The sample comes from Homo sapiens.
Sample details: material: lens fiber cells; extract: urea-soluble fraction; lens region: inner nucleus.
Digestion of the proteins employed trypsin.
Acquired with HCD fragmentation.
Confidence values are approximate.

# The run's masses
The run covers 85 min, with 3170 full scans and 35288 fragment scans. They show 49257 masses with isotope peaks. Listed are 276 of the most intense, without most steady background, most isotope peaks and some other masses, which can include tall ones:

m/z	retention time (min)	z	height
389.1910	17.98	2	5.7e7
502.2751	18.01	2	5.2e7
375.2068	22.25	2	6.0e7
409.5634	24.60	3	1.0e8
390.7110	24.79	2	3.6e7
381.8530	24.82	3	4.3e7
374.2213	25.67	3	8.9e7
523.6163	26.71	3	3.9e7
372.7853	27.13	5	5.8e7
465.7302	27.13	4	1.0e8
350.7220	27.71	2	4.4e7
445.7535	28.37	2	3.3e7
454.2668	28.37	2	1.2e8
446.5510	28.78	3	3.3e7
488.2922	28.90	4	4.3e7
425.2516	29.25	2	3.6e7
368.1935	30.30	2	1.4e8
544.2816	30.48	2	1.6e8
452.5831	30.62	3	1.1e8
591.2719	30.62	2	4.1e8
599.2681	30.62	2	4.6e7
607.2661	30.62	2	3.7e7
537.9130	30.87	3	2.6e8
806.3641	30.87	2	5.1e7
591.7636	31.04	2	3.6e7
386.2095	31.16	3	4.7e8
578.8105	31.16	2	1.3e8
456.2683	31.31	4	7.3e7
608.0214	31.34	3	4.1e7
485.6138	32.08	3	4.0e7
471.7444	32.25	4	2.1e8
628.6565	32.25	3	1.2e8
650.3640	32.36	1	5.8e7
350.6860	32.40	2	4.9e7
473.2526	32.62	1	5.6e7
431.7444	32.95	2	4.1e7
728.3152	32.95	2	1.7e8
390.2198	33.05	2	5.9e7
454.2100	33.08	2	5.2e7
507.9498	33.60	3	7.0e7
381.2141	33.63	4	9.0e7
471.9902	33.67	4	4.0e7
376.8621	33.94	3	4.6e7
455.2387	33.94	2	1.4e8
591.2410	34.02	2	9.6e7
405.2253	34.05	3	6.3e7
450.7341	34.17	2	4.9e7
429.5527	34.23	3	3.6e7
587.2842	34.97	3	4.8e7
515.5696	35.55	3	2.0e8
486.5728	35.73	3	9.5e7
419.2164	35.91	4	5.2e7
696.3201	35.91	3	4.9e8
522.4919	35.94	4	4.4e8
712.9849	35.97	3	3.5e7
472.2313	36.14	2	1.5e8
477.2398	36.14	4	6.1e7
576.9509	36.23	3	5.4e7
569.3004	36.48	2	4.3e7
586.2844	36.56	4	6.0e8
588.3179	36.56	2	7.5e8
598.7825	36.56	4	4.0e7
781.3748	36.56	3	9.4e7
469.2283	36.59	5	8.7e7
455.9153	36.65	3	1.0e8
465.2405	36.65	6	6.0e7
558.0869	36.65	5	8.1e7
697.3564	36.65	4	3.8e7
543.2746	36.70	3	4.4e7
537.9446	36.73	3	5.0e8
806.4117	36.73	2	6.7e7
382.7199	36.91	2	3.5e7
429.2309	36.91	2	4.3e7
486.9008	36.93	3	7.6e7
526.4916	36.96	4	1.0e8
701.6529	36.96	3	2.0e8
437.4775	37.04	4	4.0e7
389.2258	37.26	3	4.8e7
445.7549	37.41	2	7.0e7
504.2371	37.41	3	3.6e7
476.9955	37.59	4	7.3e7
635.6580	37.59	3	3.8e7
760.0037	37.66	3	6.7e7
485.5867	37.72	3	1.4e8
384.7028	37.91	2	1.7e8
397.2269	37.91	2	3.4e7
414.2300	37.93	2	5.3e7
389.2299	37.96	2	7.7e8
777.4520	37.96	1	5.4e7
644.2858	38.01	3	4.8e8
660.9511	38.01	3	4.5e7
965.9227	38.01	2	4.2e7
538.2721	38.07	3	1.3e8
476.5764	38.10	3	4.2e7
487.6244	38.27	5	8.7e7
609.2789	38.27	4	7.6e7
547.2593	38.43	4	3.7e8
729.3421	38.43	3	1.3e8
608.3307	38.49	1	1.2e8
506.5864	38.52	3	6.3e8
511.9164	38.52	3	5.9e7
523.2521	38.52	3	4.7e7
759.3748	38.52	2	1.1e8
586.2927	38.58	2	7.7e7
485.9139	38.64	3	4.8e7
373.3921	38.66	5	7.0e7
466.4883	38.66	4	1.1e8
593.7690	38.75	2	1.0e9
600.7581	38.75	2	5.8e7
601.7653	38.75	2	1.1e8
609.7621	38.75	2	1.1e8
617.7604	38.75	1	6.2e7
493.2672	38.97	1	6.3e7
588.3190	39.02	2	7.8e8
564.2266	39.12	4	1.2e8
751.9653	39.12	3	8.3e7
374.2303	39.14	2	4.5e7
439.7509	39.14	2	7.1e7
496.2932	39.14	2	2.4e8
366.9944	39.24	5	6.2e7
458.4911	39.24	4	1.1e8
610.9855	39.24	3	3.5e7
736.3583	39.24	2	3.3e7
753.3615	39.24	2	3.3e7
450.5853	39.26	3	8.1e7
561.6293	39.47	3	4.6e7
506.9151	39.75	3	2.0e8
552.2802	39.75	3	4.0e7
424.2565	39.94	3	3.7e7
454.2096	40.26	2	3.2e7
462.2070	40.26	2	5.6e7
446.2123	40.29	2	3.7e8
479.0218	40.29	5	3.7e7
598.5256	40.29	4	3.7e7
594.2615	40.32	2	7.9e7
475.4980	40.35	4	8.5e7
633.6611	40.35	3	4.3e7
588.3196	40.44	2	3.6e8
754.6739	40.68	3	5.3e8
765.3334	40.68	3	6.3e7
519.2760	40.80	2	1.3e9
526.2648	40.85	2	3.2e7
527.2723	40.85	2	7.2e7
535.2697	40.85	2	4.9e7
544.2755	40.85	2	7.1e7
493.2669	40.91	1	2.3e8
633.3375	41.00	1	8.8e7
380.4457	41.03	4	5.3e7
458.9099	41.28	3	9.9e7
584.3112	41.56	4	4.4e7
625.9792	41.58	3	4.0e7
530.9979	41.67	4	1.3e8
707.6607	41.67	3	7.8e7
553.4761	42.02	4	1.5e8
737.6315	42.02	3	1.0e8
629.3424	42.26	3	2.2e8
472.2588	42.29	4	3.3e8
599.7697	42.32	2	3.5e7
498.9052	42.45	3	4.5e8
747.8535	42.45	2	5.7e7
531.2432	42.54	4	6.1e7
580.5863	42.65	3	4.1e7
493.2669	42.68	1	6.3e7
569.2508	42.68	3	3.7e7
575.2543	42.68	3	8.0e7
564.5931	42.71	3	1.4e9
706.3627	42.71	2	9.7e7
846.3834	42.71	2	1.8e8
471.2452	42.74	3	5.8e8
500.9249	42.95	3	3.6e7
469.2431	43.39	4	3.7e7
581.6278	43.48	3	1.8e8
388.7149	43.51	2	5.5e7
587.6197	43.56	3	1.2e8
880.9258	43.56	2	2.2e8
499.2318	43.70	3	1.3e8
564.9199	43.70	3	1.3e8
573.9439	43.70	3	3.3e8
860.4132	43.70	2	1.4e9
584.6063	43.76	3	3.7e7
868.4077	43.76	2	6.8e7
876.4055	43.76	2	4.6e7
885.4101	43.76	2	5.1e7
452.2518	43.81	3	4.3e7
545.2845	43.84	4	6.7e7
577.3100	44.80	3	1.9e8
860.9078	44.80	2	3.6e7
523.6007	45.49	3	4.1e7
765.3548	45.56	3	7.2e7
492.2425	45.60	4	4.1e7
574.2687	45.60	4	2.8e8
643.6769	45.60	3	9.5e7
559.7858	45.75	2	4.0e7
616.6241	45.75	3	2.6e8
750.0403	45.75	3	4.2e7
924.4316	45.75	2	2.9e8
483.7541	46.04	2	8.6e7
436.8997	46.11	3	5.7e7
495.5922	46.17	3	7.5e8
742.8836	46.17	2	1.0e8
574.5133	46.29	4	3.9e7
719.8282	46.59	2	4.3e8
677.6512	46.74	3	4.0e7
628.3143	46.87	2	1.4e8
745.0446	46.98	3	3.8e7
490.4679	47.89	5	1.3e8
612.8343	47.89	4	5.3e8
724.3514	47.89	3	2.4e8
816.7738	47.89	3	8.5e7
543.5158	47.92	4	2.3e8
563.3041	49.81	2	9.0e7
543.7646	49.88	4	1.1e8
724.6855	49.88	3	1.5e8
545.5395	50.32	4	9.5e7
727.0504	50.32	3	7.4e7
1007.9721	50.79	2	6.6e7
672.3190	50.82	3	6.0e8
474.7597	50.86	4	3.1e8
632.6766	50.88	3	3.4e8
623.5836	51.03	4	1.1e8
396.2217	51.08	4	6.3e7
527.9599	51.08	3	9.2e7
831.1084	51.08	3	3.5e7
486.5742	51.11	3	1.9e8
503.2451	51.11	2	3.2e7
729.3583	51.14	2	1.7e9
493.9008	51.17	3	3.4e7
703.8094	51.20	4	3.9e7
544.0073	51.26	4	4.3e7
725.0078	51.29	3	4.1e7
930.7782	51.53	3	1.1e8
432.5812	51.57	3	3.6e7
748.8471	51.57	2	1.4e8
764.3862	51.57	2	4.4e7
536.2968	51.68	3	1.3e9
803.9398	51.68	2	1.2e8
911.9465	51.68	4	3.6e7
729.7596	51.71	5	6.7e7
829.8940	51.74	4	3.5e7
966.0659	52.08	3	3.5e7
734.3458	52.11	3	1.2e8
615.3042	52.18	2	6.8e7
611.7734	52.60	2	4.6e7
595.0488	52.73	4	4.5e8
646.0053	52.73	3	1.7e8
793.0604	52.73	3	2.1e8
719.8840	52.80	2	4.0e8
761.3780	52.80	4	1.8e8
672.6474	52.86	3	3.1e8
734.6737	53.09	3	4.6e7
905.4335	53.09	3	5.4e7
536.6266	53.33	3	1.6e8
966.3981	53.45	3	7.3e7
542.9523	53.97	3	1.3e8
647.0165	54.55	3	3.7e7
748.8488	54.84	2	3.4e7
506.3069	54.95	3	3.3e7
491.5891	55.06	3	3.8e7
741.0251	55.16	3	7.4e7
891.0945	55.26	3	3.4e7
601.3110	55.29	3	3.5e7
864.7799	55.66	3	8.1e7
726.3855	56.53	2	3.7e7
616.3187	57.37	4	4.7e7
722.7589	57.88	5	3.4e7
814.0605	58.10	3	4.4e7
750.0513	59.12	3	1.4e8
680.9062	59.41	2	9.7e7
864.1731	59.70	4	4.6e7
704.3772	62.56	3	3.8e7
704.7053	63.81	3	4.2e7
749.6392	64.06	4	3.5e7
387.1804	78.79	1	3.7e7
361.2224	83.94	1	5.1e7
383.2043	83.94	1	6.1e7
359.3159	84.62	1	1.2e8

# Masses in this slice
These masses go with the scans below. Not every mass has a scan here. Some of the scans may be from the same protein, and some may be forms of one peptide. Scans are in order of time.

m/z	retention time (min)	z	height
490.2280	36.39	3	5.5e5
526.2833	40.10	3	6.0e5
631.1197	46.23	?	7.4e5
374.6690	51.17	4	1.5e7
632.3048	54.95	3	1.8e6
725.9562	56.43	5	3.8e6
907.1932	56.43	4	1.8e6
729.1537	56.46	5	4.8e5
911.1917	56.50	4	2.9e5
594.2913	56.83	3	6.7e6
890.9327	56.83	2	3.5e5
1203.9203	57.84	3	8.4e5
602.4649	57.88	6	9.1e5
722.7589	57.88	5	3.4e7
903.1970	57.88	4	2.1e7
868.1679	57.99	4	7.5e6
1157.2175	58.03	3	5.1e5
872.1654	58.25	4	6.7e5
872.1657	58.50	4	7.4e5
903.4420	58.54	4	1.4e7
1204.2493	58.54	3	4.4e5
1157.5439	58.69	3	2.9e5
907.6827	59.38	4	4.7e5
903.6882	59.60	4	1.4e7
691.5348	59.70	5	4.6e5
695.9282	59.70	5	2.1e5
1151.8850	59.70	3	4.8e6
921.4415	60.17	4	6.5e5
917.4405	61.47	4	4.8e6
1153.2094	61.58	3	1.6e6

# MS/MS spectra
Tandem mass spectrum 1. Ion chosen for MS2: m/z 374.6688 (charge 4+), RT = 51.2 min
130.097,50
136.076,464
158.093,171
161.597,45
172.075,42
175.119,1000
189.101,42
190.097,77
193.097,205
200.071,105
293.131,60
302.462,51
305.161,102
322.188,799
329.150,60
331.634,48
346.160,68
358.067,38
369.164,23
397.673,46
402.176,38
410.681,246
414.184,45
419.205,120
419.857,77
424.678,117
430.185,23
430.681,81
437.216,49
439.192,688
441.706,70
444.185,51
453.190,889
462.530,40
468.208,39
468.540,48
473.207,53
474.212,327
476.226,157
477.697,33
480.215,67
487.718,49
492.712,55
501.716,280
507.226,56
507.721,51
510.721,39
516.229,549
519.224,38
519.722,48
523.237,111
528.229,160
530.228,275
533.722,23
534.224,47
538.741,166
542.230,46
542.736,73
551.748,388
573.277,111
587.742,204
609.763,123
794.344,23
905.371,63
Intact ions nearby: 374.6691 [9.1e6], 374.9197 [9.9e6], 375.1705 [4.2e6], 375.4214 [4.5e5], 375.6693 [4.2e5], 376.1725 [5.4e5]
Match: unknown

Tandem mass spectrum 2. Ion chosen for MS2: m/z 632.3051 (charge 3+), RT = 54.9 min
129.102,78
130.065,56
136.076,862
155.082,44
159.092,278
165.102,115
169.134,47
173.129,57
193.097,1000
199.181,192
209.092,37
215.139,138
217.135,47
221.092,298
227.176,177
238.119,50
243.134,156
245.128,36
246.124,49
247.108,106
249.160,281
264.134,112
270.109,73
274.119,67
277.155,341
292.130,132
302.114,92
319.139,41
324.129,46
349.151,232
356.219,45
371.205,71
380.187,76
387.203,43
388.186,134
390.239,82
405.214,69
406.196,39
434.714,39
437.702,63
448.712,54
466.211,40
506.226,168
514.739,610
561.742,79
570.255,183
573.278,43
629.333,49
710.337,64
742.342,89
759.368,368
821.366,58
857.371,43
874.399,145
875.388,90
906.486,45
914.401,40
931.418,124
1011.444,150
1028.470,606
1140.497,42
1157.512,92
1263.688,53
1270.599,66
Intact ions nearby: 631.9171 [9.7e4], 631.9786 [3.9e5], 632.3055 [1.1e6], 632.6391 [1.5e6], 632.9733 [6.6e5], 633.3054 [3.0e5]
Match: GYQYLLEPGDFRHWN
Estimated confidence: 99%
Fragment assignments: 136.076 = Imm-Y; 155.082 = internal PG; 159.092 = Imm-W; 193.097 = a2; 199.181 = internal LL-CO; 215.139 = internal LE-CO; 221.092 = b2; 227.176 = internal LL; 243.134 = internal LE; 249.160 = internal YL-CO; 264.134 = internal YQ-CO; 270.109 = internal PGD; 277.155 = internal YL; 292.130 = internal YQ; 302.114 = y2-NH3; 319.139 = y2; 349.151 = b3; 356.219 = internal LLE; 380.187 = y5(2+); 390.239 = internal YLL; 405.214 = internal QYL; 437.702 = y6(2+); 466.211 = y7(2+); 506.226 = y8-NH3(2+); 514.739 = y8(2+); 570.255 = y9-H2O(2+); 573.278 = internal PGDFR; 710.337 = internal PGDFRH; 742.342 = y5-NH3; 759.368 = y5; 857.371 = y6-NH3; 874.399 = y6; 931.418 = y7; 1011.444 = y8-NH3; 1028.470 = y8; 1140.497 = y9-NH3; 1157.512 = y9; 1270.599 = y10

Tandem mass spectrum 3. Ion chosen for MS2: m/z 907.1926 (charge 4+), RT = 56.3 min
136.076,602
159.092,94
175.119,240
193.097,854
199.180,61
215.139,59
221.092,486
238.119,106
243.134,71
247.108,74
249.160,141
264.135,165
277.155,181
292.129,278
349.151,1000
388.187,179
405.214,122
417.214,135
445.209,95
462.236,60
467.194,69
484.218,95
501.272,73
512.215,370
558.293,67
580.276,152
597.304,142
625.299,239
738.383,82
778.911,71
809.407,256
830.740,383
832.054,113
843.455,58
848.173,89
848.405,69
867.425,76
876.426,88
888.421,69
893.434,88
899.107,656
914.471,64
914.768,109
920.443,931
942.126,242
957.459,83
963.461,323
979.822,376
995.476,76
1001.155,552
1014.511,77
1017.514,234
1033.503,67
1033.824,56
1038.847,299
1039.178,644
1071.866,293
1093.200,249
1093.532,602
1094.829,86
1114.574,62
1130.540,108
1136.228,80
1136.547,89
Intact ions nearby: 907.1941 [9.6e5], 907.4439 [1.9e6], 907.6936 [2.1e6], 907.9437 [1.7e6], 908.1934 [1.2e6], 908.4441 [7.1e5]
Match: GYQYLLEPGDFRHWNEWGAFQPQM(ox)QSLRR
Estimated confidence: 85%
Fragment assignments: 136.076 = Imm-Y; 159.092 = Imm-W; 175.119 = y1; 193.097 = a2; 215.139 = internal LE-CO; 221.092 = b2; 243.134 = internal LE; 249.160 = internal YL-CO; 264.135 = internal YQ-CO; 277.155 = internal YL; 292.129 = internal YQ; 349.151 = b3; 405.214 = internal QYL; 484.218 = a4; 512.215 = b4; 597.304 = a5; 625.299 = b5; 738.383 = b6; 830.740 = y19(3+); 867.425 = b7; 920.443 = y22(3+); 963.461 = y23(3+); 1001.155 = y24(3+); 1014.511 = y8-NH3; 1038.847 = y25(3+); 1039.178 = y25(3+) iso1; 1093.200 = y26(3+); 1093.532 = y26(3+) iso1

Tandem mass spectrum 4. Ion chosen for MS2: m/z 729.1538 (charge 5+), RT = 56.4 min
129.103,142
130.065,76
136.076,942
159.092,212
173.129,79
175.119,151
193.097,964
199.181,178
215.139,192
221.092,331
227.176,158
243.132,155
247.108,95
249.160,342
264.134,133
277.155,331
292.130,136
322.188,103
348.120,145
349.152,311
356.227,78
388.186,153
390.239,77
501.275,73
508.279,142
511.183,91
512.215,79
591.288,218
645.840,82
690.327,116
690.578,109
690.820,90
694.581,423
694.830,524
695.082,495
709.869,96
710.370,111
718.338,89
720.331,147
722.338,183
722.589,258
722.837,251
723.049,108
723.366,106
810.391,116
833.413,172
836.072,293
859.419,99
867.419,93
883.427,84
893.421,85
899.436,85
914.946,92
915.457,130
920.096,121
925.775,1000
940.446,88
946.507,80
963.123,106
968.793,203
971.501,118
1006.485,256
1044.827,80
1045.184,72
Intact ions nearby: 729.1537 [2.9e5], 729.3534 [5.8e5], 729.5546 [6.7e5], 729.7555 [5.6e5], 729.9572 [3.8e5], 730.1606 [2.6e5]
Against scan 3, the neutral mass is about 15.99 Da heavier. The peaks in common include scan 3's b2, b3, b4, b7 and y1. Moved by the same mass, divided by the ion's charge: scan 3's y19(3+) to 836.072, y22(3+) to 925.775, y23(3+) to 968.793, y24(3+) to 1006.485.
Match: GYQYLLEPGDFRHWNEW(diox)GAFQPQMQSLRR
Estimated confidence: 85%
Fragment assignments: 136.076 = Imm-Y; 159.092 = Imm-W; 175.119 = y1; 193.097 = a2; 199.181 = internal LL-CO; 215.139 = internal LE-CO; 221.092 = b2; 227.176 = internal LL; 243.132 = internal LE; 249.160 = internal YL-CO; 264.134 = internal YQ-CO; 277.155 = internal YL; 292.130 = internal YQ; 348.120 = internal EW(diox); 349.152 = b3; 390.239 = internal YLL; 508.279 = y8(2+); 512.215 = b4; 645.840 = y10(2+); 709.869 = y12(2+); 710.370 = y12(2+) iso1; 810.391 = y13-NH3(2+); 836.072 = y19(3+); 867.419 = b7; 883.427 = y14(2+); 893.421 = y21(3+); 925.775 = y22(3+); 940.446 = y15(2+); 968.793 = y23(3+); 1006.485 = y24(3+)

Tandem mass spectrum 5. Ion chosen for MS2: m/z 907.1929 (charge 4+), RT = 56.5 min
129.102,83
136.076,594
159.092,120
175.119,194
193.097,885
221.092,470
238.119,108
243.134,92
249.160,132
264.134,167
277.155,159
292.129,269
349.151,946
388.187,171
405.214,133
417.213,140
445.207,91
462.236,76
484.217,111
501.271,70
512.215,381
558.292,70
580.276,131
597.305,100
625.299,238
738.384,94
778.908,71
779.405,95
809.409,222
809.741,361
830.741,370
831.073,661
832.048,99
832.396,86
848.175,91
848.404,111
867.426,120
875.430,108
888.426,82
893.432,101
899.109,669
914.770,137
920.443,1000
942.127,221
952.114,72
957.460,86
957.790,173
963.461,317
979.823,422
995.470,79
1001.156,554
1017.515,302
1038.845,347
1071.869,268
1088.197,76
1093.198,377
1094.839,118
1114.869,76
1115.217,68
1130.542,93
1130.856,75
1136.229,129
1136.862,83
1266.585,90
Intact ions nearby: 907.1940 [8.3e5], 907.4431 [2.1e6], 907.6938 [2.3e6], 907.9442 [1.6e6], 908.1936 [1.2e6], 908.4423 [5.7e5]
Same precursor as scan 3 and at about the same time. Recurring here: scan 3's b7, y1, y19(3+), y22(3+), y23(3+), y24(3+), y25(3+) and y26(3+).
Match: GYQYLLEPGDFRHWNEWGAFQPQM(ox)QSLRR
Estimated confidence: 85%
Fragment assignments: 136.076 = Imm-Y; 159.092 = Imm-W; 175.119 = y1; 193.097 = a2; 221.092 = b2; 243.134 = internal LE; 249.160 = internal YL-CO; 264.134 = internal YQ-CO; 277.155 = internal YL; 292.129 = internal YQ; 349.151 = b3; 405.214 = internal QYL; 484.217 = a4; 512.215 = b4; 597.305 = a5; 625.299 = b5; 738.384 = b6; 830.741 = y19(3+); 831.073 = y19(3+) iso1; 867.426 = b7; 875.430 = y14(2+); 920.443 = y22(3+); 963.461 = y23(3+); 1001.156 = y24(3+); 1038.845 = y25(3+); 1093.198 = y26(3+)

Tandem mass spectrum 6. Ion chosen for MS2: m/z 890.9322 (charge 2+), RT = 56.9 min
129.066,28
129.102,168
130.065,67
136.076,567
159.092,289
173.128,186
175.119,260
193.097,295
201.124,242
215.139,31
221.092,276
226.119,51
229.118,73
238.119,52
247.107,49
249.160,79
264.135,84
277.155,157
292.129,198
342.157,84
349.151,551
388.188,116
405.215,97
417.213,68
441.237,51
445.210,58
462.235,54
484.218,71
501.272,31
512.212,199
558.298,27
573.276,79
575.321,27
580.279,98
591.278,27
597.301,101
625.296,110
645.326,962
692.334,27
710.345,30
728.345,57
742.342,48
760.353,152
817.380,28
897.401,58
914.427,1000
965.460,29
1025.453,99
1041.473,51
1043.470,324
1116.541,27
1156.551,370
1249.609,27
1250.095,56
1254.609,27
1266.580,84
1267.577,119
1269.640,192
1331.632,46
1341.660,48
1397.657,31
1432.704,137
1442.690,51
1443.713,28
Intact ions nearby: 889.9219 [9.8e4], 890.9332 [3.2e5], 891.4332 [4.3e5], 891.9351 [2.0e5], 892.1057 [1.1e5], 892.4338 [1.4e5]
Compared with scan 2, the neutral mass is about 114.04 Da lighter. The peaks in common include that scan's b2 and b3. Shifted by that mass: scan 2's y5 to 645.326 (y4 here), y6 to 760.353 (y5 here), y7 to 817.380 (y6 here), y8 to 914.427 (y7 here), y9 to 1043.470 (y8 here).
Match: GYQYLLEPGDFRHW
Estimated confidence: 99%
Fragment assignments: 136.076 = Imm-Y; 159.092 = Imm-W; 193.097 = a2; 221.092 = b2; 249.160 = internal YL-CO; 264.135 = internal YQ-CO; 277.155 = internal YL; 292.129 = internal YQ; 342.157 = y2; 349.151 = b3; 405.215 = internal QYL; 441.237 = internal FRH; 484.218 = a4; 512.212 = b4; 573.276 = internal PGDFR; 597.301 = a5; 625.296 = b5; 645.326 = y4; 742.342 = y5-H2O; 760.353 = y5; 817.380 = y6; 897.401 = y7-NH3; 914.427 = y7; 1025.453 = y8-H2O; 1043.470 = y8; 1156.551 = y9; 1266.580 = b11-NH3; 1267.577 = b11-NH3 iso1; 1269.640 = y10; 1432.704 = y11

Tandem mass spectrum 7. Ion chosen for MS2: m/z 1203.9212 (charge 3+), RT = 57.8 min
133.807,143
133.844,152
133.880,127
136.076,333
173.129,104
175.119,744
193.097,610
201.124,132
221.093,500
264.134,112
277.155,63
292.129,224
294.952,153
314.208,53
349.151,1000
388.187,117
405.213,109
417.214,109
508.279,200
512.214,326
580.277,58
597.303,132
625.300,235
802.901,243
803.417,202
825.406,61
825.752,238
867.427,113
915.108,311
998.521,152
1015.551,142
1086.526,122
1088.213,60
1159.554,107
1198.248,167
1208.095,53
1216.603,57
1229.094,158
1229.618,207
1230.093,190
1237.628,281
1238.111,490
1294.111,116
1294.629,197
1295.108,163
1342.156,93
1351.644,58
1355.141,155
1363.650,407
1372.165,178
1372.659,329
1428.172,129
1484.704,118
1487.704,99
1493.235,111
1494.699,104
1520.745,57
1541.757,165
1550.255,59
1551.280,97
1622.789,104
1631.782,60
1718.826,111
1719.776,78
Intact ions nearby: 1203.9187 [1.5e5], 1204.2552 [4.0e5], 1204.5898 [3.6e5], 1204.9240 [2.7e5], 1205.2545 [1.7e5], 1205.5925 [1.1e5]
Compared with scan 3, the neutral mass is about 16.00 Da lighter. Shared peaks include that scan's b2, b3, b4, b5, b7 and y1.
Match: GYQYLLEPGDFRHWNEWGAFQPQMQSLRR
Estimated confidence: 90%
Fragment assignments: 136.076 = Imm-Y; 173.129 = internal SL-CO; 175.119 = y1; 193.097 = a2; 201.124 = internal SL; 221.093 = b2; 264.134 = internal YQ-CO; 277.155 = internal YL; 292.129 = internal YQ; 349.151 = b3; 405.213 = internal QYL; 508.279 = y8(2+); 512.214 = b4; 597.303 = a5; 625.300 = b5; 802.901 = y13(2+); 867.427 = b7; 998.521 = y8-NH3; 1015.551 = y8; 1198.248 = prec-NH3(3+); 1229.094 = y19-NH3(2+); 1237.628 = y19(2+); 1295.108 = y20(2+); 1363.650 = y22-NH3(2+); 1372.165 = y22(2+); 1372.659 = y22(2+) iso1; 1428.172 = y23-NH3(2+); 1484.704 = y24-NH3(2+); 1493.235 = y24(2+); 1622.789 = y26-NH3(2+)

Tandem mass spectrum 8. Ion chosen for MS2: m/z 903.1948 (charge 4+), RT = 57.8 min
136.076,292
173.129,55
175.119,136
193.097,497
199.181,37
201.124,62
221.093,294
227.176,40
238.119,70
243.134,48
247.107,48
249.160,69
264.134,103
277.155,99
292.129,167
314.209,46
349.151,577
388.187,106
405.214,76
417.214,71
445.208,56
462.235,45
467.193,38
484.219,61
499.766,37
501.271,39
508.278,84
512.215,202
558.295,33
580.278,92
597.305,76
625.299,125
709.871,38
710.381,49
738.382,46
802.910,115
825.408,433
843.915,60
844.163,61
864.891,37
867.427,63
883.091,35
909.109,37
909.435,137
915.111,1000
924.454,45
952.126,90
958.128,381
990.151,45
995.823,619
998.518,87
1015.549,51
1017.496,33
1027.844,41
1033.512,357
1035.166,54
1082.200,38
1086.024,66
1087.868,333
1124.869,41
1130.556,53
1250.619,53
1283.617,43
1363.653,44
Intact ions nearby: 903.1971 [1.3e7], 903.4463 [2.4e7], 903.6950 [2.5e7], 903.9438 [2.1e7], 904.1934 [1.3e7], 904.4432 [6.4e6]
Same neutral mass as scan 7, at another charge and at about the same time. The peaks in common include scan 7's b3, b4, b5, b7, y1, y8, y8(2+) and y13(2+).
Match: GYQYLLEPGDFRHWNEWGAFQPQMQSLRR
Estimated confidence: 99%
Fragment assignments: 136.076 = Imm-Y; 173.129 = internal SL-CO; 175.119 = y1; 193.097 = a2; 199.181 = internal LL-CO; 201.124 = internal SL; 221.093 = b2; 227.176 = internal LL; 243.134 = internal LE; 249.160 = internal YL-CO; 264.134 = internal YQ-CO; 277.155 = internal YL; 292.129 = internal YQ; 349.151 = b3; 405.214 = internal QYL; 484.219 = a4; 499.766 = y8-NH3(2+); 508.278 = y8(2+); 512.215 = b4; 597.305 = a5; 625.299 = b5; 709.871 = y12(2+); 738.382 = b6; 802.910 = y13(2+); 825.408 = y19(3+); 867.427 = b7; 915.111 = y22(3+); 924.454 = y15(2+); 958.128 = y23(3+); 995.823 = y24(3+); 998.518 = y8-NH3; 1015.549 = y8; 1017.496 = y16(2+); 1033.512 = y25(3+); 1086.024 = y17(2+); 1087.868 = y26(3+); 1130.556 = y27(3+); 1363.653 = y22-NH3(2+)

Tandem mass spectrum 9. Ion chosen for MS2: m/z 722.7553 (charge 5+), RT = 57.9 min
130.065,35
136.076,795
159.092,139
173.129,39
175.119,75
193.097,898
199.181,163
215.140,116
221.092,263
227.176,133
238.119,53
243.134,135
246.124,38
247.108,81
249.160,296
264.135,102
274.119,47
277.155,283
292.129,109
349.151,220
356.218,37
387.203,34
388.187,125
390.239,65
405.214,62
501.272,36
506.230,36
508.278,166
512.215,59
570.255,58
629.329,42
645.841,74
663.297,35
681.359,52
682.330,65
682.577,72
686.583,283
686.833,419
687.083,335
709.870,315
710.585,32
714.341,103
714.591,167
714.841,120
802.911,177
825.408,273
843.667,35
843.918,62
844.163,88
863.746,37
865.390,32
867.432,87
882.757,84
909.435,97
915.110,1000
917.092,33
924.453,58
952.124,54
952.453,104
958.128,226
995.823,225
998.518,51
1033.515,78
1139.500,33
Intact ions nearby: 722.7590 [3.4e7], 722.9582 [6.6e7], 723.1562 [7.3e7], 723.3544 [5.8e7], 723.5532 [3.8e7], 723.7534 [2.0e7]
Same neutral mass as scan 7, in a different charge state and at about the same time. Shared peaks include scan 7's b2, b3, b4, b7, y1, y8(2+) and y13(2+).
Match: GYQYLLEPGDFRHWNEWGAFQPQMQSLRR
Estimated confidence: 99%
Fragment assignments: 136.076 = Imm-Y; 159.092 = Imm-W; 175.119 = y1; 193.097 = a2; 199.181 = internal LL-CO; 215.140 = internal LE-CO; 221.092 = b2; 227.176 = internal LL; 243.134 = internal LE; 249.160 = internal YL-CO; 264.135 = internal YQ-CO; 277.155 = internal YL; 292.129 = internal YQ; 349.151 = b3; 356.218 = internal LLE; 390.239 = internal YLL; 405.214 = internal QYL; 508.278 = y8(2+); 512.215 = b4; 645.841 = y10(2+); 681.359 = y11(2+); 709.870 = y12(2+); 802.911 = y13(2+); 825.408 = y19(3+); 863.746 = y20(3+); 867.432 = b7; 882.757 = y21(3+); 915.110 = y22(3+); 924.453 = y15(2+); 958.128 = y23(3+); 995.823 = y24(3+); 998.518 = y8-NH3; 1033.515 = y25(3+)

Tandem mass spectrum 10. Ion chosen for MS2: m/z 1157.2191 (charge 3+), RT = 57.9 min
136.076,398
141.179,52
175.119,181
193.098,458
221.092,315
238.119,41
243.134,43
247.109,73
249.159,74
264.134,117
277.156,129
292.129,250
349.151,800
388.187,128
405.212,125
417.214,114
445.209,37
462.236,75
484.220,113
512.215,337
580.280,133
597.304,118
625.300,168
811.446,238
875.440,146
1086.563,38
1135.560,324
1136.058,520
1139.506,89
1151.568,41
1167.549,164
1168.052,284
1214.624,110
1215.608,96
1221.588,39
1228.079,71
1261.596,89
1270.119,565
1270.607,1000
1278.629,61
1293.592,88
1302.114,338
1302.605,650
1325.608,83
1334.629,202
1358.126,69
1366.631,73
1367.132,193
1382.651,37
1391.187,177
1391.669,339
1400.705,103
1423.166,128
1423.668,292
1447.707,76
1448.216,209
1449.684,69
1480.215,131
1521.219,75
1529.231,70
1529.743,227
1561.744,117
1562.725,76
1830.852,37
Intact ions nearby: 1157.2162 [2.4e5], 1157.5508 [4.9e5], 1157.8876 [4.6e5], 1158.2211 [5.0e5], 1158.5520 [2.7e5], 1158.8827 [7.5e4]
Relative to scan 3, this peptide measures about 156.11 Da lighter. Shared peaks include that scan's b2, b3, b4, b5 and y1.
Match: GYQYLLEPGDFRHWNEWGAFQPQM(ox)QSLR
Estimated confidence: 90%
Fragment assignments: 136.076 = Imm-Y; 175.119 = y1; 193.098 = a2; 221.092 = b2; 349.151 = b3; 405.212 = internal QYL; 484.220 = a4; 512.215 = b4; 597.304 = a5; 625.300 = b5; 811.446 = y7-CH4SO; 875.440 = y7; 1086.563 = y9-CH4SO; 1135.560 = y18-CH4SO(2+); 1136.058 = y18-CH4SO(2+) iso1; 1167.549 = y18(2+); 1168.052 = y18(2+) iso1; 1214.624 = y11-CH4SO; 1261.596 = y11-NH3; 1278.629 = y11; 1293.592 = y21-NH3(2+); 1302.114 = y21(2+); 1302.605 = y21(2+) iso1; 1334.629 = y22-CH4SO(2+); 1358.126 = y22-NH3(2+); 1366.631 = y22(2+); 1367.132 = y22(2+) iso1; 1400.705 = y12-CH4SO; 1423.166 = y23(2+); 1423.668 = y23(2+) iso1; 1529.743 = y13-CH4SO

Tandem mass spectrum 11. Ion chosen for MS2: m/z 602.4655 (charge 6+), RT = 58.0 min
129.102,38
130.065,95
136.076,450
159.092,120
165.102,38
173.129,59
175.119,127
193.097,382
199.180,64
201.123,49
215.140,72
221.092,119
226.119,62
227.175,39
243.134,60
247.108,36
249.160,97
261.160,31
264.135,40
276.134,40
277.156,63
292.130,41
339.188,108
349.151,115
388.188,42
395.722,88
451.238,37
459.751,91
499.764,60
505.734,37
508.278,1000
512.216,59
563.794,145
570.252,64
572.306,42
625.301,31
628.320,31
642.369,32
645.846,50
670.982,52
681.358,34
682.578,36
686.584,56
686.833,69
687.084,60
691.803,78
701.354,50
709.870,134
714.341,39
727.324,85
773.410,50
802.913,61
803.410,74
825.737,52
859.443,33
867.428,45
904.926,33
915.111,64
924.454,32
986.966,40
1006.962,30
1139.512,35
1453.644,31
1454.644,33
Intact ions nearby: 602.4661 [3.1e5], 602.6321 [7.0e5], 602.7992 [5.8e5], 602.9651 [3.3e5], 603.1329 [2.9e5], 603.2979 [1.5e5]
Same neutral mass as scan 8, in a different charge state and at about the same time. Shared peaks include scan 8's b5, b7, y1, y8(2+), y12(2+), y13(2+), y15(2+) and y22(3+).
Match: GYQYLLEPGDFRHWNEWGAFQPQMQSLRR
Estimated confidence: 99%
Fragment assignments: 136.076 = Imm-Y; 159.092 = Imm-W; 173.129 = internal SL-CO; 175.119 = y1; 193.097 = a2; 199.180 = internal LL-CO; 201.123 = internal SL; 215.140 = internal LE-CO; 221.092 = b2; 226.119 = internal QP; 227.175 = internal LL; 243.134 = internal LE; 249.160 = internal YL-CO; 264.135 = internal YQ-CO; 276.134 = internal FQ; 277.156 = internal YL; 292.130 = internal YQ; 339.188 = y8(3+); 349.151 = b3; 395.722 = y6(2+); 451.238 = y7-NH3(2+); 459.751 = y7(2+); 499.764 = y8-NH3(2+); 508.278 = y8(2+); 512.216 = b4; 563.794 = y9-NH3(2+); 572.306 = y9(2+); 625.301 = b5; 642.369 = y5-NH3; 645.846 = y10(2+); 681.358 = y11(2+); 701.354 = y12-NH3(2+); 709.870 = y12(2+); 773.410 = y6-NH3; 802.913 = y13(2+); 803.410 = y13(2+) iso1; 867.428 = b7; 915.111 = y22(3+); 924.454 = y15(2+)

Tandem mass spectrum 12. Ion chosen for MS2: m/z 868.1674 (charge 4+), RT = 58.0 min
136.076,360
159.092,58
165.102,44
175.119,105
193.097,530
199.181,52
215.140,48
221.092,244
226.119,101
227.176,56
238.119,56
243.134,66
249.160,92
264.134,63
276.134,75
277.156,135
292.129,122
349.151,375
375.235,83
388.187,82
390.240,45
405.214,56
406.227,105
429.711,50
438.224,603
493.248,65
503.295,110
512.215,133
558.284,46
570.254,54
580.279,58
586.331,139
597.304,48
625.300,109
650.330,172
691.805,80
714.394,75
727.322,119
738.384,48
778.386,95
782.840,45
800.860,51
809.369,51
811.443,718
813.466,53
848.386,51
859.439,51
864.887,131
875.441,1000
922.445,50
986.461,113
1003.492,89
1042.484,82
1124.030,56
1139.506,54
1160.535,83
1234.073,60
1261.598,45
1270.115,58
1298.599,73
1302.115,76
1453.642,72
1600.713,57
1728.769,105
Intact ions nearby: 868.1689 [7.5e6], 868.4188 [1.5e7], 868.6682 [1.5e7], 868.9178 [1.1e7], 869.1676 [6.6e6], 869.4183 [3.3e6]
The same neutral mass as scan 10, in a different charge state and at about the same time. The peaks in common include scan 10's b2, b3, b4, b5, y1, y7 and y21(2+).
Match: GYQYLLEPGDFRHWNEWGAFQPQM(ox)QSLR
Estimated confidence: 99%
Fragment assignments: 136.076 = Imm-Y; 159.092 = Imm-W; 175.119 = y1; 193.097 = a2; 199.181 = internal LL-CO; 215.140 = internal LE-CO; 221.092 = b2; 226.119 = internal QP; 227.176 = internal LL; 243.134 = internal LE; 249.160 = internal YL-CO; 264.134 = internal YQ-CO; 276.134 = internal FQ; 277.156 = internal YL; 292.129 = internal YQ; 349.151 = b3; 375.235 = y3; 390.240 = internal YLL; 405.214 = internal QYL; 406.227 = y7-CH4SO(2+); 429.711 = y7-NH3(2+); 438.224 = y7(2+); 493.248 = y8-H2O(2+); 503.295 = y4; 512.215 = b4; 586.331 = y5-CH4SO; 597.304 = a5; 625.300 = b5; 650.330 = y5; 714.394 = y6-CH4SO; 738.384 = b6; 778.386 = y6; 811.443 = y7-CH4SO; 875.441 = y7; 1003.492 = y8; 1160.535 = b19(2+); 1234.073 = b20(2+); 1261.598 = y11-NH3; 1302.115 = y21(2+)

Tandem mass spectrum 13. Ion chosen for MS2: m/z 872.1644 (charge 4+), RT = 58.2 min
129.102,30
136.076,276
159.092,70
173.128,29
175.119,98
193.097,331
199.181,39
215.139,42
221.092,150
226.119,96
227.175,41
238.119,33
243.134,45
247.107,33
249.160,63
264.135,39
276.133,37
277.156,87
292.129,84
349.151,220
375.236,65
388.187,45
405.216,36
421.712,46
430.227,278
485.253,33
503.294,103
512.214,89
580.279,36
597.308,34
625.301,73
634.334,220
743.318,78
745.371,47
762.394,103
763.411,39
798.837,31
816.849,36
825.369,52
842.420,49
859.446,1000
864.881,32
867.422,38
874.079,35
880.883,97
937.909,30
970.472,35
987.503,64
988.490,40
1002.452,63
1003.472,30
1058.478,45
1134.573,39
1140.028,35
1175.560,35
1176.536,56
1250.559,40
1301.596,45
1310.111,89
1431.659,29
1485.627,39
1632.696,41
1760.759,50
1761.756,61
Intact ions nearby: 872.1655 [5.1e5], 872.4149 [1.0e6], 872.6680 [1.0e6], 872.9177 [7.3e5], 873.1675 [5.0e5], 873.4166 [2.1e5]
Relative to scan 4, the neutral mass is about 156.10 Da lighter. Shared peaks include that scan's b2, b3, b4, b7 and y1. Moved by the same mass, divided by the ion's charge: scan 4's y8(2+) to 430.227 (y7(2+) here).
Match: GYQYLLEPGDFRHWNEW(diox)GAFQPQMQSLR
Estimated confidence: 70%
Close rivals: GYQYLLEPGDFRHW(diox)NEWGAFQPQMQSLR (confidence 15%)
Too few site-determining ions to place the modification firmly.
Fragment assignments, taking the likeliest candidate: 136.076 = Imm-Y; 159.092 = Imm-W; 175.119 = y1; 193.097 = a2; 199.181 = internal LL-CO; 215.139 = internal LE-CO; 221.092 = b2; 226.119 = internal QP; 227.175 = internal LL; 243.134 = internal LE; 249.160 = internal YL-CO; 264.135 = internal YQ-CO; 276.133 = internal FQ; 277.156 = internal YL; 292.129 = internal YQ; 349.151 = b3; 375.236 = y3; 405.216 = internal QYL; 421.712 = y7-NH3(2+); 430.227 = y7(2+); 485.253 = y8-H2O(2+); 503.294 = y4; 512.214 = b4; 625.301 = b5; 634.334 = y5; 745.371 = y6-NH3; 762.394 = y6; 842.420 = y7-NH3; 859.446 = y7; 867.422 = b7; 970.472 = y8-NH3; 987.503 = y8; 1003.472 = b16(2+); 1134.573 = y9; 1175.560 = y18(2+); 1176.536 = b19(2+); 1301.596 = y21-NH3(2+); 1310.111 = y21(2+)

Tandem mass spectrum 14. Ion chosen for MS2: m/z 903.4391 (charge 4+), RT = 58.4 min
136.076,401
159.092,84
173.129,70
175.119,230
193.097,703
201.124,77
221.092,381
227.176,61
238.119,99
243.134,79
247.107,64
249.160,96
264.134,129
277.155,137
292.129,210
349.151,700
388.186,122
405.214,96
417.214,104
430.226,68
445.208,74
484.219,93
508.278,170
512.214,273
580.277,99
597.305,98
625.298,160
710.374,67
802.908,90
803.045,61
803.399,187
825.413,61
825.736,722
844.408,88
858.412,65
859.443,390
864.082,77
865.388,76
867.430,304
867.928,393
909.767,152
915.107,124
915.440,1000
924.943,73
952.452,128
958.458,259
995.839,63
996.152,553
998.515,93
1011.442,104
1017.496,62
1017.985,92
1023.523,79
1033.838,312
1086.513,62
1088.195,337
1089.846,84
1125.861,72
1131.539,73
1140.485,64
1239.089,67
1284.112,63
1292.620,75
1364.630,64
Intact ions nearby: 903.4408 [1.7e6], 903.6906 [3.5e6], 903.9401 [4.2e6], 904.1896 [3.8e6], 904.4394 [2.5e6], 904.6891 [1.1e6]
Against scan 8, this peptide measures about 0.98 Da heavier. Recurring here: that scan's b2, b3, b4, b5, b7, y1 and y8(2+). Moved by the same mass, divided by the ion's charge: that scan's y13(2+) to 803.399, y15(2+) to 924.943, y16(2+) to 1017.985, y17(2+) to 1086.513, y19(3+) to 825.736.
Match: GYQYLLEPGDFRHWNEWGAFQ(deam)PQMQSLRR
Estimated confidence: 85%
Fragment assignments: 136.076 = Imm-Y; 159.092 = Imm-W; 173.129 = internal SL-CO; 175.119 = y1; 193.097 = a2; 201.124 = internal SL; 221.092 = b2; 227.176 = internal LL; 243.134 = internal LE; 249.160 = internal YL-CO; 264.134 = internal YQ-CO; 277.155 = internal YL; 292.129 = internal YQ; 349.151 = b3; 405.214 = internal QYL; 445.208 = internal AFQ(deam)P; 484.219 = a4; 508.278 = y8(2+); 512.214 = b4; 597.305 = a5; 625.298 = b5; 803.399 = y13(2+); 825.736 = y19(3+); 864.082 = y20(3+); 867.430 = b7; 867.928 = y14(2+); 915.440 = y22(3+); 924.943 = y15(2+); 958.458 = y23(3+); 996.152 = y24(3+); 998.515 = y8-NH3; 1017.985 = y16(2+); 1033.838 = y25(3+); 1086.513 = y17(2+); 1088.195 = y26(3+)

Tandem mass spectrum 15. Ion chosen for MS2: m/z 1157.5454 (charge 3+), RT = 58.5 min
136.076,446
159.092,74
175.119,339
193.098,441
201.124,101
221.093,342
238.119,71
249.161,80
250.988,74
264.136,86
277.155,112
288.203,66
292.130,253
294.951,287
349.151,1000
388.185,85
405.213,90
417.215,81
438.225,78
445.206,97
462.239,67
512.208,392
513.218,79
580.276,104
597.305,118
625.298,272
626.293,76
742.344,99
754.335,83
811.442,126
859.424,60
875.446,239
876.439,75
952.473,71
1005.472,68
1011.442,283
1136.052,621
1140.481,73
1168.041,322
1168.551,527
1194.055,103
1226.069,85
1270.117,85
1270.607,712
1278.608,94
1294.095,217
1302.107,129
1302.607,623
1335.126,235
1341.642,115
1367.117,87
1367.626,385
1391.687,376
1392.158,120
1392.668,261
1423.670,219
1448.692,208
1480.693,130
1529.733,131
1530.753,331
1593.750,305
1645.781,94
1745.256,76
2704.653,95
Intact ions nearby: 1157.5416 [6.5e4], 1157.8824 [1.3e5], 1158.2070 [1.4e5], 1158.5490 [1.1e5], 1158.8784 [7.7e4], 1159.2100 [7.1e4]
Compared with scan 12, this peptide measures about 0.97 Da heavier. Recurring here: that scan's b2, b3, b4, b5, y1, y7 and y7(2+). Shifted by that mass, divided by the ion's charge: scan 12's y21(2+) to 1302.607.
Match: GYQYLLEPGDFRHWN(deam)EWGAFQPQM(ox)QSLR
Estimated confidence: 80%
Close rivals: GYQYLLEPGDFRHWN(deam)EWGAFQP(ox)QMQSLR (confidence 5%)
Too few site-determining ions to place the modification firmly.
Fragment assignments, taking the likeliest candidate: 136.076 = Imm-Y; 159.092 = Imm-W; 175.119 = y1; 193.098 = a2; 201.124 = internal SL; 221.093 = b2; 249.161 = internal YL-CO; 264.136 = internal YQ-CO; 277.155 = internal YL; 288.203 = y2; 292.130 = internal YQ; 349.151 = b3; 405.213 = internal QYL; 438.225 = y7(2+); 512.208 = b4; 597.305 = a5; 625.298 = b5; 811.442 = y7-CH4SO; 875.446 = y7; 1136.052 = y18-CH4SO(2+); 1168.041 = y18(2+); 1168.551 = y18(2+) iso1; 1278.608 = y11; 1294.095 = y21-NH3(2+); 1302.607 = y21(2+); 1335.126 = y22-CH4SO(2+); 1367.117 = y22(2+); 1423.670 = y23(2+); 1593.750 = y13

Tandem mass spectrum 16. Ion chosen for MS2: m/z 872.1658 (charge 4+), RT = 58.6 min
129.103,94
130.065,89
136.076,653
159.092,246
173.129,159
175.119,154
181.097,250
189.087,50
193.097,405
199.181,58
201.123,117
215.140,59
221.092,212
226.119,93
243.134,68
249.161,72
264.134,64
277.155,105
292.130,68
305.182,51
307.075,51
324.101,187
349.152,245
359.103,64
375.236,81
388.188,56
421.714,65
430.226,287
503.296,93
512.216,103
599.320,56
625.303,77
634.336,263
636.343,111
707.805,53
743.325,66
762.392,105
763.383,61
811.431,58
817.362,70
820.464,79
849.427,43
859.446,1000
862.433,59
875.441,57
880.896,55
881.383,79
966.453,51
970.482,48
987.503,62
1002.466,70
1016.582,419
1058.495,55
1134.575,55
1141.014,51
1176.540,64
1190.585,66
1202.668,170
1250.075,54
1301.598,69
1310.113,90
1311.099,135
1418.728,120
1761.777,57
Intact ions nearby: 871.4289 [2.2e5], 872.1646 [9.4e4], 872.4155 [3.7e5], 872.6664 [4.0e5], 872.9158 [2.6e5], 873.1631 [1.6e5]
Match: GYQYLLEPGDFRHW(diox)NEWGAFQPQMQSLR
Estimated confidence: 40%
Close rivals: GYQYLLEPGDFRHWNEW(diox)GAFQPQMQSLR (confidence 40%)
Too few site-determining ions to place the modification firmly.
Fragment assignments, taking the likeliest candidate: 136.076 = Imm-Y; 159.092 = Imm-W; 173.129 = internal SL-CO; 175.119 = y1; 193.097 = a2; 201.123 = internal SL; 215.140 = internal LE-CO; 221.092 = b2; 226.119 = internal QP; 243.134 = internal LE; 249.161 = internal YL-CO; 264.134 = internal YQ-CO; 277.155 = internal YL; 292.130 = internal YQ; 349.152 = b3; 375.236 = y3; 421.714 = y7-NH3(2+); 430.226 = y7(2+); 503.296 = y4; 512.216 = b4; 625.303 = b5; 634.336 = y5; 762.392 = y6; 849.427 = b7-H2O; 859.446 = y7; 970.482 = y8-NH3; 987.503 = y8; 1134.575 = y9; 1141.014 = b18(2+); 1176.540 = b19(2+); 1250.075 = b20(2+); 1301.598 = y21-NH3(2+); 1310.113 = y21(2+)

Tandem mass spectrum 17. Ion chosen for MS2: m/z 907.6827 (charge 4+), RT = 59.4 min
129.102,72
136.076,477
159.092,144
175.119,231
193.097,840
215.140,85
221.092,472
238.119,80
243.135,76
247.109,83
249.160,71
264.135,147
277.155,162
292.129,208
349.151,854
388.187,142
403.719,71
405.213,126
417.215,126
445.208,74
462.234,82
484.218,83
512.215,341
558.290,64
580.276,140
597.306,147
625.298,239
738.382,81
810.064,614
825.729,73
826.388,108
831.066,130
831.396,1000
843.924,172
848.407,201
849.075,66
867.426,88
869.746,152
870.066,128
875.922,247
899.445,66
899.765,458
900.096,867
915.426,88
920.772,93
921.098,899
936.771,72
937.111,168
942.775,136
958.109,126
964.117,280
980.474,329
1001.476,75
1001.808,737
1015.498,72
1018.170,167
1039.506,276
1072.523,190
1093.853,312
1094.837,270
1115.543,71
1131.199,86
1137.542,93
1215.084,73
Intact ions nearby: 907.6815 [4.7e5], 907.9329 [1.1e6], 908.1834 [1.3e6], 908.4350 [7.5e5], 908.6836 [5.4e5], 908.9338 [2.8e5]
Match: GYQYLLEPGDFRHWN(deam)EWGAFQPQ(deam)M(ox)QSLRR
Estimated confidence: 40%
Close rivals: GYQYLLEPGDFRHWNEWGAFQPQ(deam)M(ox)QSLRR picked at isotope +1 (confidence 30%); GYQYLLEPGDFRHWN(deam)EWGAFQPQM(ox)Q(deam)SLRR (confidence 10%)
Fragment assignments, taking the likeliest candidate: 136.076 = Imm-Y; 159.092 = Imm-W; 175.119 = y1; 193.097 = a2; 215.140 = internal LE-CO; 221.092 = b2; 243.135 = internal LE; 249.160 = internal YL-CO; 264.135 = internal YQ-CO; 277.155 = internal YL; 292.129 = internal YQ; 349.151 = b3; 403.719 = y6(2+); 405.213 = internal QYL; 484.218 = a4; 512.215 = b4; 597.306 = a5; 625.298 = b5; 738.382 = b6; 831.396 = y19(3+); 843.924 = y14-CH4SO(2+); 867.426 = b7; 869.746 = y20(3+); 875.922 = y14(2+); 921.098 = y22(3+); 964.117 = y23(3+); 1001.808 = y24(3+); 1015.498 = y8-NH3; 1039.506 = y25(3+); 1093.853 = y26(3+)

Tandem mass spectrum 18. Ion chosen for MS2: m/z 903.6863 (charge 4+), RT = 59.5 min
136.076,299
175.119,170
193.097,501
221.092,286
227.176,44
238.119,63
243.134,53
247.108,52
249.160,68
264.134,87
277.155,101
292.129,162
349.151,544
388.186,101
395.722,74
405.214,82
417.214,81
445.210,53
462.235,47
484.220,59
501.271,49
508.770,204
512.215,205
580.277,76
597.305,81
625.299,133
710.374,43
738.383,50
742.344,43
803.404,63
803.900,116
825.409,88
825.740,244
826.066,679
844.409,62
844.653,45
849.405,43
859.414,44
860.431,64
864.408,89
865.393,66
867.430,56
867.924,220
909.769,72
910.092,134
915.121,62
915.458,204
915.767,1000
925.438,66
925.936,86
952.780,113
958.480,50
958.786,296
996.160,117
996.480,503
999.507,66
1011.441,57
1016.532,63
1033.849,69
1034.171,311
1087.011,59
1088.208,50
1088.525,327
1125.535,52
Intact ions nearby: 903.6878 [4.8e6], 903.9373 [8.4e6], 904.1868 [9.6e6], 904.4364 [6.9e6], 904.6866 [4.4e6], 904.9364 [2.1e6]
Against scan 14, this peptide measures about 0.99 Da heavier. Recurring here: scan 14's b2, b3, b4, b5, b7, y1, y13(2+) and y14(2+). Moved by the same mass, divided by the ion's charge: that scan's y8(2+) to 508.770, y15(2+) to 925.438, y17(2+) to 1087.011, y19(3+) to 826.066, y20(3+) to 864.408.
Match: GYQYLLEPGDFRHWN(deam)EWGAFQPQ(deam)MQSLRR
Estimated confidence: 55%
Close rivals: GYQYLLEPGDFRHWNEWGAFQPQ(deam)MQSLRR picked at isotope +1 (confidence 20%); GYQYLLEPGDFRHWN(deam)EWGAFQPQMQ(deam)SLRR (confidence 20%)
Fragment assignments, taking the likeliest candidate: 136.076 = Imm-Y; 175.119 = y1; 193.097 = a2; 221.092 = b2; 227.176 = internal LL; 243.134 = internal LE; 249.160 = internal YL-CO; 264.134 = internal YQ-CO; 277.155 = internal YL; 292.129 = internal YQ; 349.151 = b3; 395.722 = y6(2+); 405.214 = internal QYL; 484.220 = a4; 508.770 = y8(2+); 512.215 = b4; 597.305 = a5; 625.299 = b5; 738.383 = b6; 803.404 = y13(2+); 803.900 = y13(2+) iso1; 826.066 = y19(3+); 859.414 = y14-NH3(2+); 864.408 = y20(3+); 867.430 = b7; 867.924 = y14(2+); 915.767 = y22(3+); 925.438 = y15(2+); 925.936 = y15(2+) iso1; 958.786 = y23(3+); 996.480 = y24(3+); 999.507 = y8-NH3; 1016.532 = y8; 1034.171 = y25(3+); 1087.011 = y17(2+); 1088.525 = y26(3+)

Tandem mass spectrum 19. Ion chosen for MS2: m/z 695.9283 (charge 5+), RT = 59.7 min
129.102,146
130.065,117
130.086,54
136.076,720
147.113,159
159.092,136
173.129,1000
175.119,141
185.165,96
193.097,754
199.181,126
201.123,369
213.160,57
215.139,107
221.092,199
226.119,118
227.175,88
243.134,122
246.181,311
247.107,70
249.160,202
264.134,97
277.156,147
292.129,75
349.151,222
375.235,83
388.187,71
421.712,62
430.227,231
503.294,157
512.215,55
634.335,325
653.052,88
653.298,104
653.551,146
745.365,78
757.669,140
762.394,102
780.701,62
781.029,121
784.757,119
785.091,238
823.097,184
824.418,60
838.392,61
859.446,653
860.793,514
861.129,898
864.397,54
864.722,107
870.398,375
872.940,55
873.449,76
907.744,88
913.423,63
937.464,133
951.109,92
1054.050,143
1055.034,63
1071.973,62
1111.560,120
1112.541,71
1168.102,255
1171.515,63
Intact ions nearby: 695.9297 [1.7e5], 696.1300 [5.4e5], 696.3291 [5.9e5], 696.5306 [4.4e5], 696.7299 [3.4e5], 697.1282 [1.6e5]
Match: not identified

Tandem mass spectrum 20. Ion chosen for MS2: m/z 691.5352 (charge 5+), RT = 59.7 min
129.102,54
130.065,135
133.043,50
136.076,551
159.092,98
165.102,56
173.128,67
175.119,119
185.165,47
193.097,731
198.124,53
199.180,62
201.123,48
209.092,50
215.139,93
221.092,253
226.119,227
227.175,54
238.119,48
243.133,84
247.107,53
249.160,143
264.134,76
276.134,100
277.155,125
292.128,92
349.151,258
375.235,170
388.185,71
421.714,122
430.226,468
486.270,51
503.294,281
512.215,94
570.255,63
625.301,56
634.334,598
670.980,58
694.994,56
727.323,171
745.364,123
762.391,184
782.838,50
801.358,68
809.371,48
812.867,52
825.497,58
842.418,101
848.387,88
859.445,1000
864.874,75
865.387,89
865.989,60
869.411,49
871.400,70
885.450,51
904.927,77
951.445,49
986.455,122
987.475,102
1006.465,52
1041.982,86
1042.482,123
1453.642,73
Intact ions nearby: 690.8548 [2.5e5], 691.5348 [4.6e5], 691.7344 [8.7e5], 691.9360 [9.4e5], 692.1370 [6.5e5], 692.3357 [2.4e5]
Compared with scan 10, this peptide measures about 16.00 Da lighter. The peaks in common include that scan's b2, b3, b4, b5 and y1. Moved by the same mass: that scan's y7 to 859.445.
Match: GYQYLLEPGDFRHWNEWGAFQPQMQSLR
Estimated confidence: 90%
Fragment assignments: 136.076 = Imm-Y; 159.092 = Imm-W; 173.128 = internal SL-CO; 175.119 = y1; 193.097 = a2; 198.124 = internal QP-CO; 199.180 = internal LL-CO; 201.123 = internal SL; 215.139 = internal LE-CO; 221.092 = b2; 226.119 = internal QP; 227.175 = internal LL; 243.133 = internal LE; 249.160 = internal YL-CO; 264.134 = internal YQ-CO; 276.134 = internal FQ; 277.155 = internal YL; 292.128 = internal YQ; 349.151 = b3; 375.235 = y3; 421.714 = y7-NH3(2+); 430.226 = y7(2+); 486.270 = y4-NH3; 503.294 = y4; 512.215 = b4; 625.301 = b5; 634.334 = y5; 745.364 = y6-NH3; 762.391 = y6; 842.418 = y7-NH3; 859.445 = y7

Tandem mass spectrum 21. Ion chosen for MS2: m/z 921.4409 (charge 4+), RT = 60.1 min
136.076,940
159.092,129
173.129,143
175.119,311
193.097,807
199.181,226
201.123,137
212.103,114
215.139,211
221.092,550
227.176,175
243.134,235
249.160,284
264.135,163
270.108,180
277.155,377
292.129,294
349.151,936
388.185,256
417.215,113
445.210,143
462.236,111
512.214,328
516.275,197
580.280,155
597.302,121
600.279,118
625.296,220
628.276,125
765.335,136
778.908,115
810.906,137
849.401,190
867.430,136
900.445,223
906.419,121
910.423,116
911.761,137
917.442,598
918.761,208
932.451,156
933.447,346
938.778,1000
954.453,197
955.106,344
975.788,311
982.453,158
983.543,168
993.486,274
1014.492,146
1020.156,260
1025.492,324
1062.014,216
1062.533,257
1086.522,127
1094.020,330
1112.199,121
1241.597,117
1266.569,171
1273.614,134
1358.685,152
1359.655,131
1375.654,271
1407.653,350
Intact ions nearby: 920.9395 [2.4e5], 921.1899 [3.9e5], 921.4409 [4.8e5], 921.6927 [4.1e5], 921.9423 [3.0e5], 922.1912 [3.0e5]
Match: GYQYLLEPGD(cam)FRHWNEWGAFQPQM(ox)QSLRR
Estimated confidence: 20%
Close rivals: GYQYLLEPGDFRH(cam)WNEWGAFQPQM(ox)QSLRR (confidence 10%)
Too few site-determining ions to place the modification firmly.
Fragment assignments, taking the likeliest candidate: 136.076 = Imm-Y; 159.092 = Imm-W; 175.119 = y1; 193.097 = a2; 221.092 = b2; 349.151 = b3; 512.214 = b4; 516.275 = y8(2+); 597.302 = a5; 625.296 = b5; 778.908 = y13-CH4SO(2+); 810.906 = y13(2+); 867.430 = b7; 900.445 = y15-CH4SO(2+); 910.423 = b14(2+); 932.451 = y15(2+); 982.453 = y23(3+); 993.486 = y16-CH4SO(2+); 1020.156 = y24(3+); 1025.492 = y16(2+); 1062.014 = y17-CH4SO(2+); 1094.020 = y17(2+); 1112.199 = y26(3+)

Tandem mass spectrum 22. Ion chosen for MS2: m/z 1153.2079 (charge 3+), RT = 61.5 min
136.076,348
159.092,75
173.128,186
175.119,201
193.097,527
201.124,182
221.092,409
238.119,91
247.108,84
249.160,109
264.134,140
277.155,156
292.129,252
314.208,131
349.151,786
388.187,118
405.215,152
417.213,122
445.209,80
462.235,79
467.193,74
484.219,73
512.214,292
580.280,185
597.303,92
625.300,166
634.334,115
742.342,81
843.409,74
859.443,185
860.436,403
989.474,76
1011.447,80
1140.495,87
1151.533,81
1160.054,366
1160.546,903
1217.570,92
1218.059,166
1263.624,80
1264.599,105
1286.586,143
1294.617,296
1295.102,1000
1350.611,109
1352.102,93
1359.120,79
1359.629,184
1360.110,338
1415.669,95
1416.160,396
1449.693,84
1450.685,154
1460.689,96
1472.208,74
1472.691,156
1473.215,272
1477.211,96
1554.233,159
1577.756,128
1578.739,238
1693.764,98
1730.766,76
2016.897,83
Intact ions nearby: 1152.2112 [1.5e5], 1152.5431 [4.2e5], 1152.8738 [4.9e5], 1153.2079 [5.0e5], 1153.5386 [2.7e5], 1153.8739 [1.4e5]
Match: GYQYLLEPGDFRHW(kyn)NEWGAFQPQMQSLR
Estimated confidence: 30%
Close rivals: GYQYLLEPGDFRHWNEW(kyn)GAFQPQMQSLR (confidence 5%)
Too few site-determining ions to place the modification firmly.
Fragment assignments, taking the likeliest candidate: 136.076 = Imm-Y; 159.092 = Imm-W; 175.119 = y1; 193.097 = a2; 221.092 = b2; 349.151 = b3; 405.215 = internal QYL; 484.219 = a4; 512.214 = b4; 597.303 = a5; 625.300 = b5; 634.334 = y5; 859.443 = y7; 1352.102 = y22-NH3(2+); 1577.756 = y13

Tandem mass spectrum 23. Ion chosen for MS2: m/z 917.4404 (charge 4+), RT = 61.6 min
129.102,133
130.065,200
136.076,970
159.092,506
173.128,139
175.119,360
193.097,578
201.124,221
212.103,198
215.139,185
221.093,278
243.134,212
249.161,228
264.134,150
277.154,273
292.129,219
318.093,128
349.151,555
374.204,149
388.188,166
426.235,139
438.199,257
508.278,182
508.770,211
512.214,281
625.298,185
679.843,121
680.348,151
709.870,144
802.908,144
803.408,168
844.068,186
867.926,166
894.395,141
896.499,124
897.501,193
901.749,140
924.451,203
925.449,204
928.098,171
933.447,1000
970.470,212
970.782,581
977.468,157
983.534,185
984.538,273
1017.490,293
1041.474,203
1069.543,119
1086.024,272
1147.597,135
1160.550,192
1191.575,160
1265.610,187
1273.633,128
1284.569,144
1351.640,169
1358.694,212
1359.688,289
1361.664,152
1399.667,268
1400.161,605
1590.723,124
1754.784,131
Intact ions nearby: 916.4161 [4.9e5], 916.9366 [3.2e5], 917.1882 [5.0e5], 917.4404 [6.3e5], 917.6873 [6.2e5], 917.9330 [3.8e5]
Match: GYQYLLEPGD(cam)FRHWNEWGAFQPQMQSLRR
Estimated confidence: 25%
Close rivals: GYQYLLEPGDFRH(cam)WNEWGAFQPQMQSLRR (confidence 10%)
Too few site-determining ions to place the modification firmly.
Fragment assignments, taking the likeliest candidate: 136.076 = Imm-Y; 159.092 = Imm-W; 175.119 = y1; 193.097 = a2; 221.093 = b2; 349.151 = b3; 508.278 = y8(2+); 512.214 = b4; 625.298 = b5; 709.870 = y12(2+); 802.908 = y13(2+); 803.408 = y13(2+) iso1; 924.451 = y15(2+); 1017.490 = y16(2+); 1086.024 = y17(2+)

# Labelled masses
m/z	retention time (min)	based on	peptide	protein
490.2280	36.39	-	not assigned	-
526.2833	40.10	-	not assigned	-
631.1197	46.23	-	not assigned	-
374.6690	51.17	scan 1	not assigned	-
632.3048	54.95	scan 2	GYQYLLEPGDFRHWN	CRYBB1
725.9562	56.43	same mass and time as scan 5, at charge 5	GYQYLLEPGDFRHWNEWGAFQPQM(ox)QSLRR	CRYBB1
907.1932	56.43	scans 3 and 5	GYQYLLEPGDFRHWNEWGAFQPQM(ox)QSLRR	CRYBB1
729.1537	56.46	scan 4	GYQYLLEPGDFRHWNEW(diox)GAFQPQMQSLRR	CRYBB1
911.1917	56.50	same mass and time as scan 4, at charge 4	GYQYLLEPGDFRHWNEW(diox)GAFQPQMQSLRR	CRYBB1
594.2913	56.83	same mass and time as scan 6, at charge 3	GYQYLLEPGDFRHW	CRYBB1
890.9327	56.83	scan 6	GYQYLLEPGDFRHW	CRYBB1
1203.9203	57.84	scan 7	GYQYLLEPGDFRHWNEWGAFQPQMQSLRR	CRYBB1
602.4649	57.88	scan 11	GYQYLLEPGDFRHWNEWGAFQPQMQSLRR	CRYBB1
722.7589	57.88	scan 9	GYQYLLEPGDFRHWNEWGAFQPQMQSLRR	CRYBB1
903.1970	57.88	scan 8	GYQYLLEPGDFRHWNEWGAFQPQMQSLRR	CRYBB1
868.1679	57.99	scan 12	GYQYLLEPGDFRHWNEWGAFQPQM(ox)QSLR	CRYBB1
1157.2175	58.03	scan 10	GYQYLLEPGDFRHWNEWGAFQPQM(ox)QSLR	CRYBB1
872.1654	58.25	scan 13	GYQYLLEPGDFRHWNEW(diox)GAFQPQMQSLR (site uncertain)	CRYBB1
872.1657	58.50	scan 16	GYQYLLEPGDFRHW(diox)NEWGAFQPQMQSLR (only a guess)	CRYBB1, if the peptide is right
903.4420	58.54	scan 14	GYQYLLEPGDFRHWNEWGAFQ(deam)PQMQSLRR	CRYBB1
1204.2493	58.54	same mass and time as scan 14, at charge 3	GYQYLLEPGDFRHWNEWGAFQ(deam)PQMQSLRR	CRYBB1
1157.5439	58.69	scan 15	GYQYLLEPGDFRHWN(deam)EWGAFQPQM(ox)QSLR (site uncertain)	CRYBB1
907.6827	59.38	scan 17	GYQYLLEPGDFRHWN(deam)EWGAFQPQ(deam)M(ox)QSLRR (only a guess)	CRYBB1, if the peptide is right
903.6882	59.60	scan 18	GYQYLLEPGDFRHWN(deam)EWGAFQPQ(deam)MQSLRR (modification uncertain)	CRYBB1
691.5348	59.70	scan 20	GYQYLLEPGDFRHWNEWGAFQPQMQSLR	CRYBB1
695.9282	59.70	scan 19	not assigned	-
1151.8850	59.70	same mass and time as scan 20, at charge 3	GYQYLLEPGDFRHWNEWGAFQPQMQSLR	CRYBB1
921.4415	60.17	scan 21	GYQYLLEPGD(cam)FRHWNEWGAFQPQM(ox)QSLRR (only a guess)	CRYBB1, if the peptide is right
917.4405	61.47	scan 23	GYQYLLEPGD(cam)FRHWNEWGAFQPQMQSLRR (only a guess)	CRYBB1, if the peptide is right
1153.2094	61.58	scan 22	GYQYLLEPGDFRHW(kyn)NEWGAFQPQMQSLR (only a guess)	CRYBB1, if the peptide is right

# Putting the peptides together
- Scans 2, 3, 4, 5, 6, 7, 8, 9, 10, 11, 12, 13, 14, 15, 18 and 20: 4 peptides of Beta-crystallin B1 (CRYBB1, P53674). These scans cover residues 203-231 of its 252 residues. Scans 16, 17, 21, 22 and 23 may belong here too.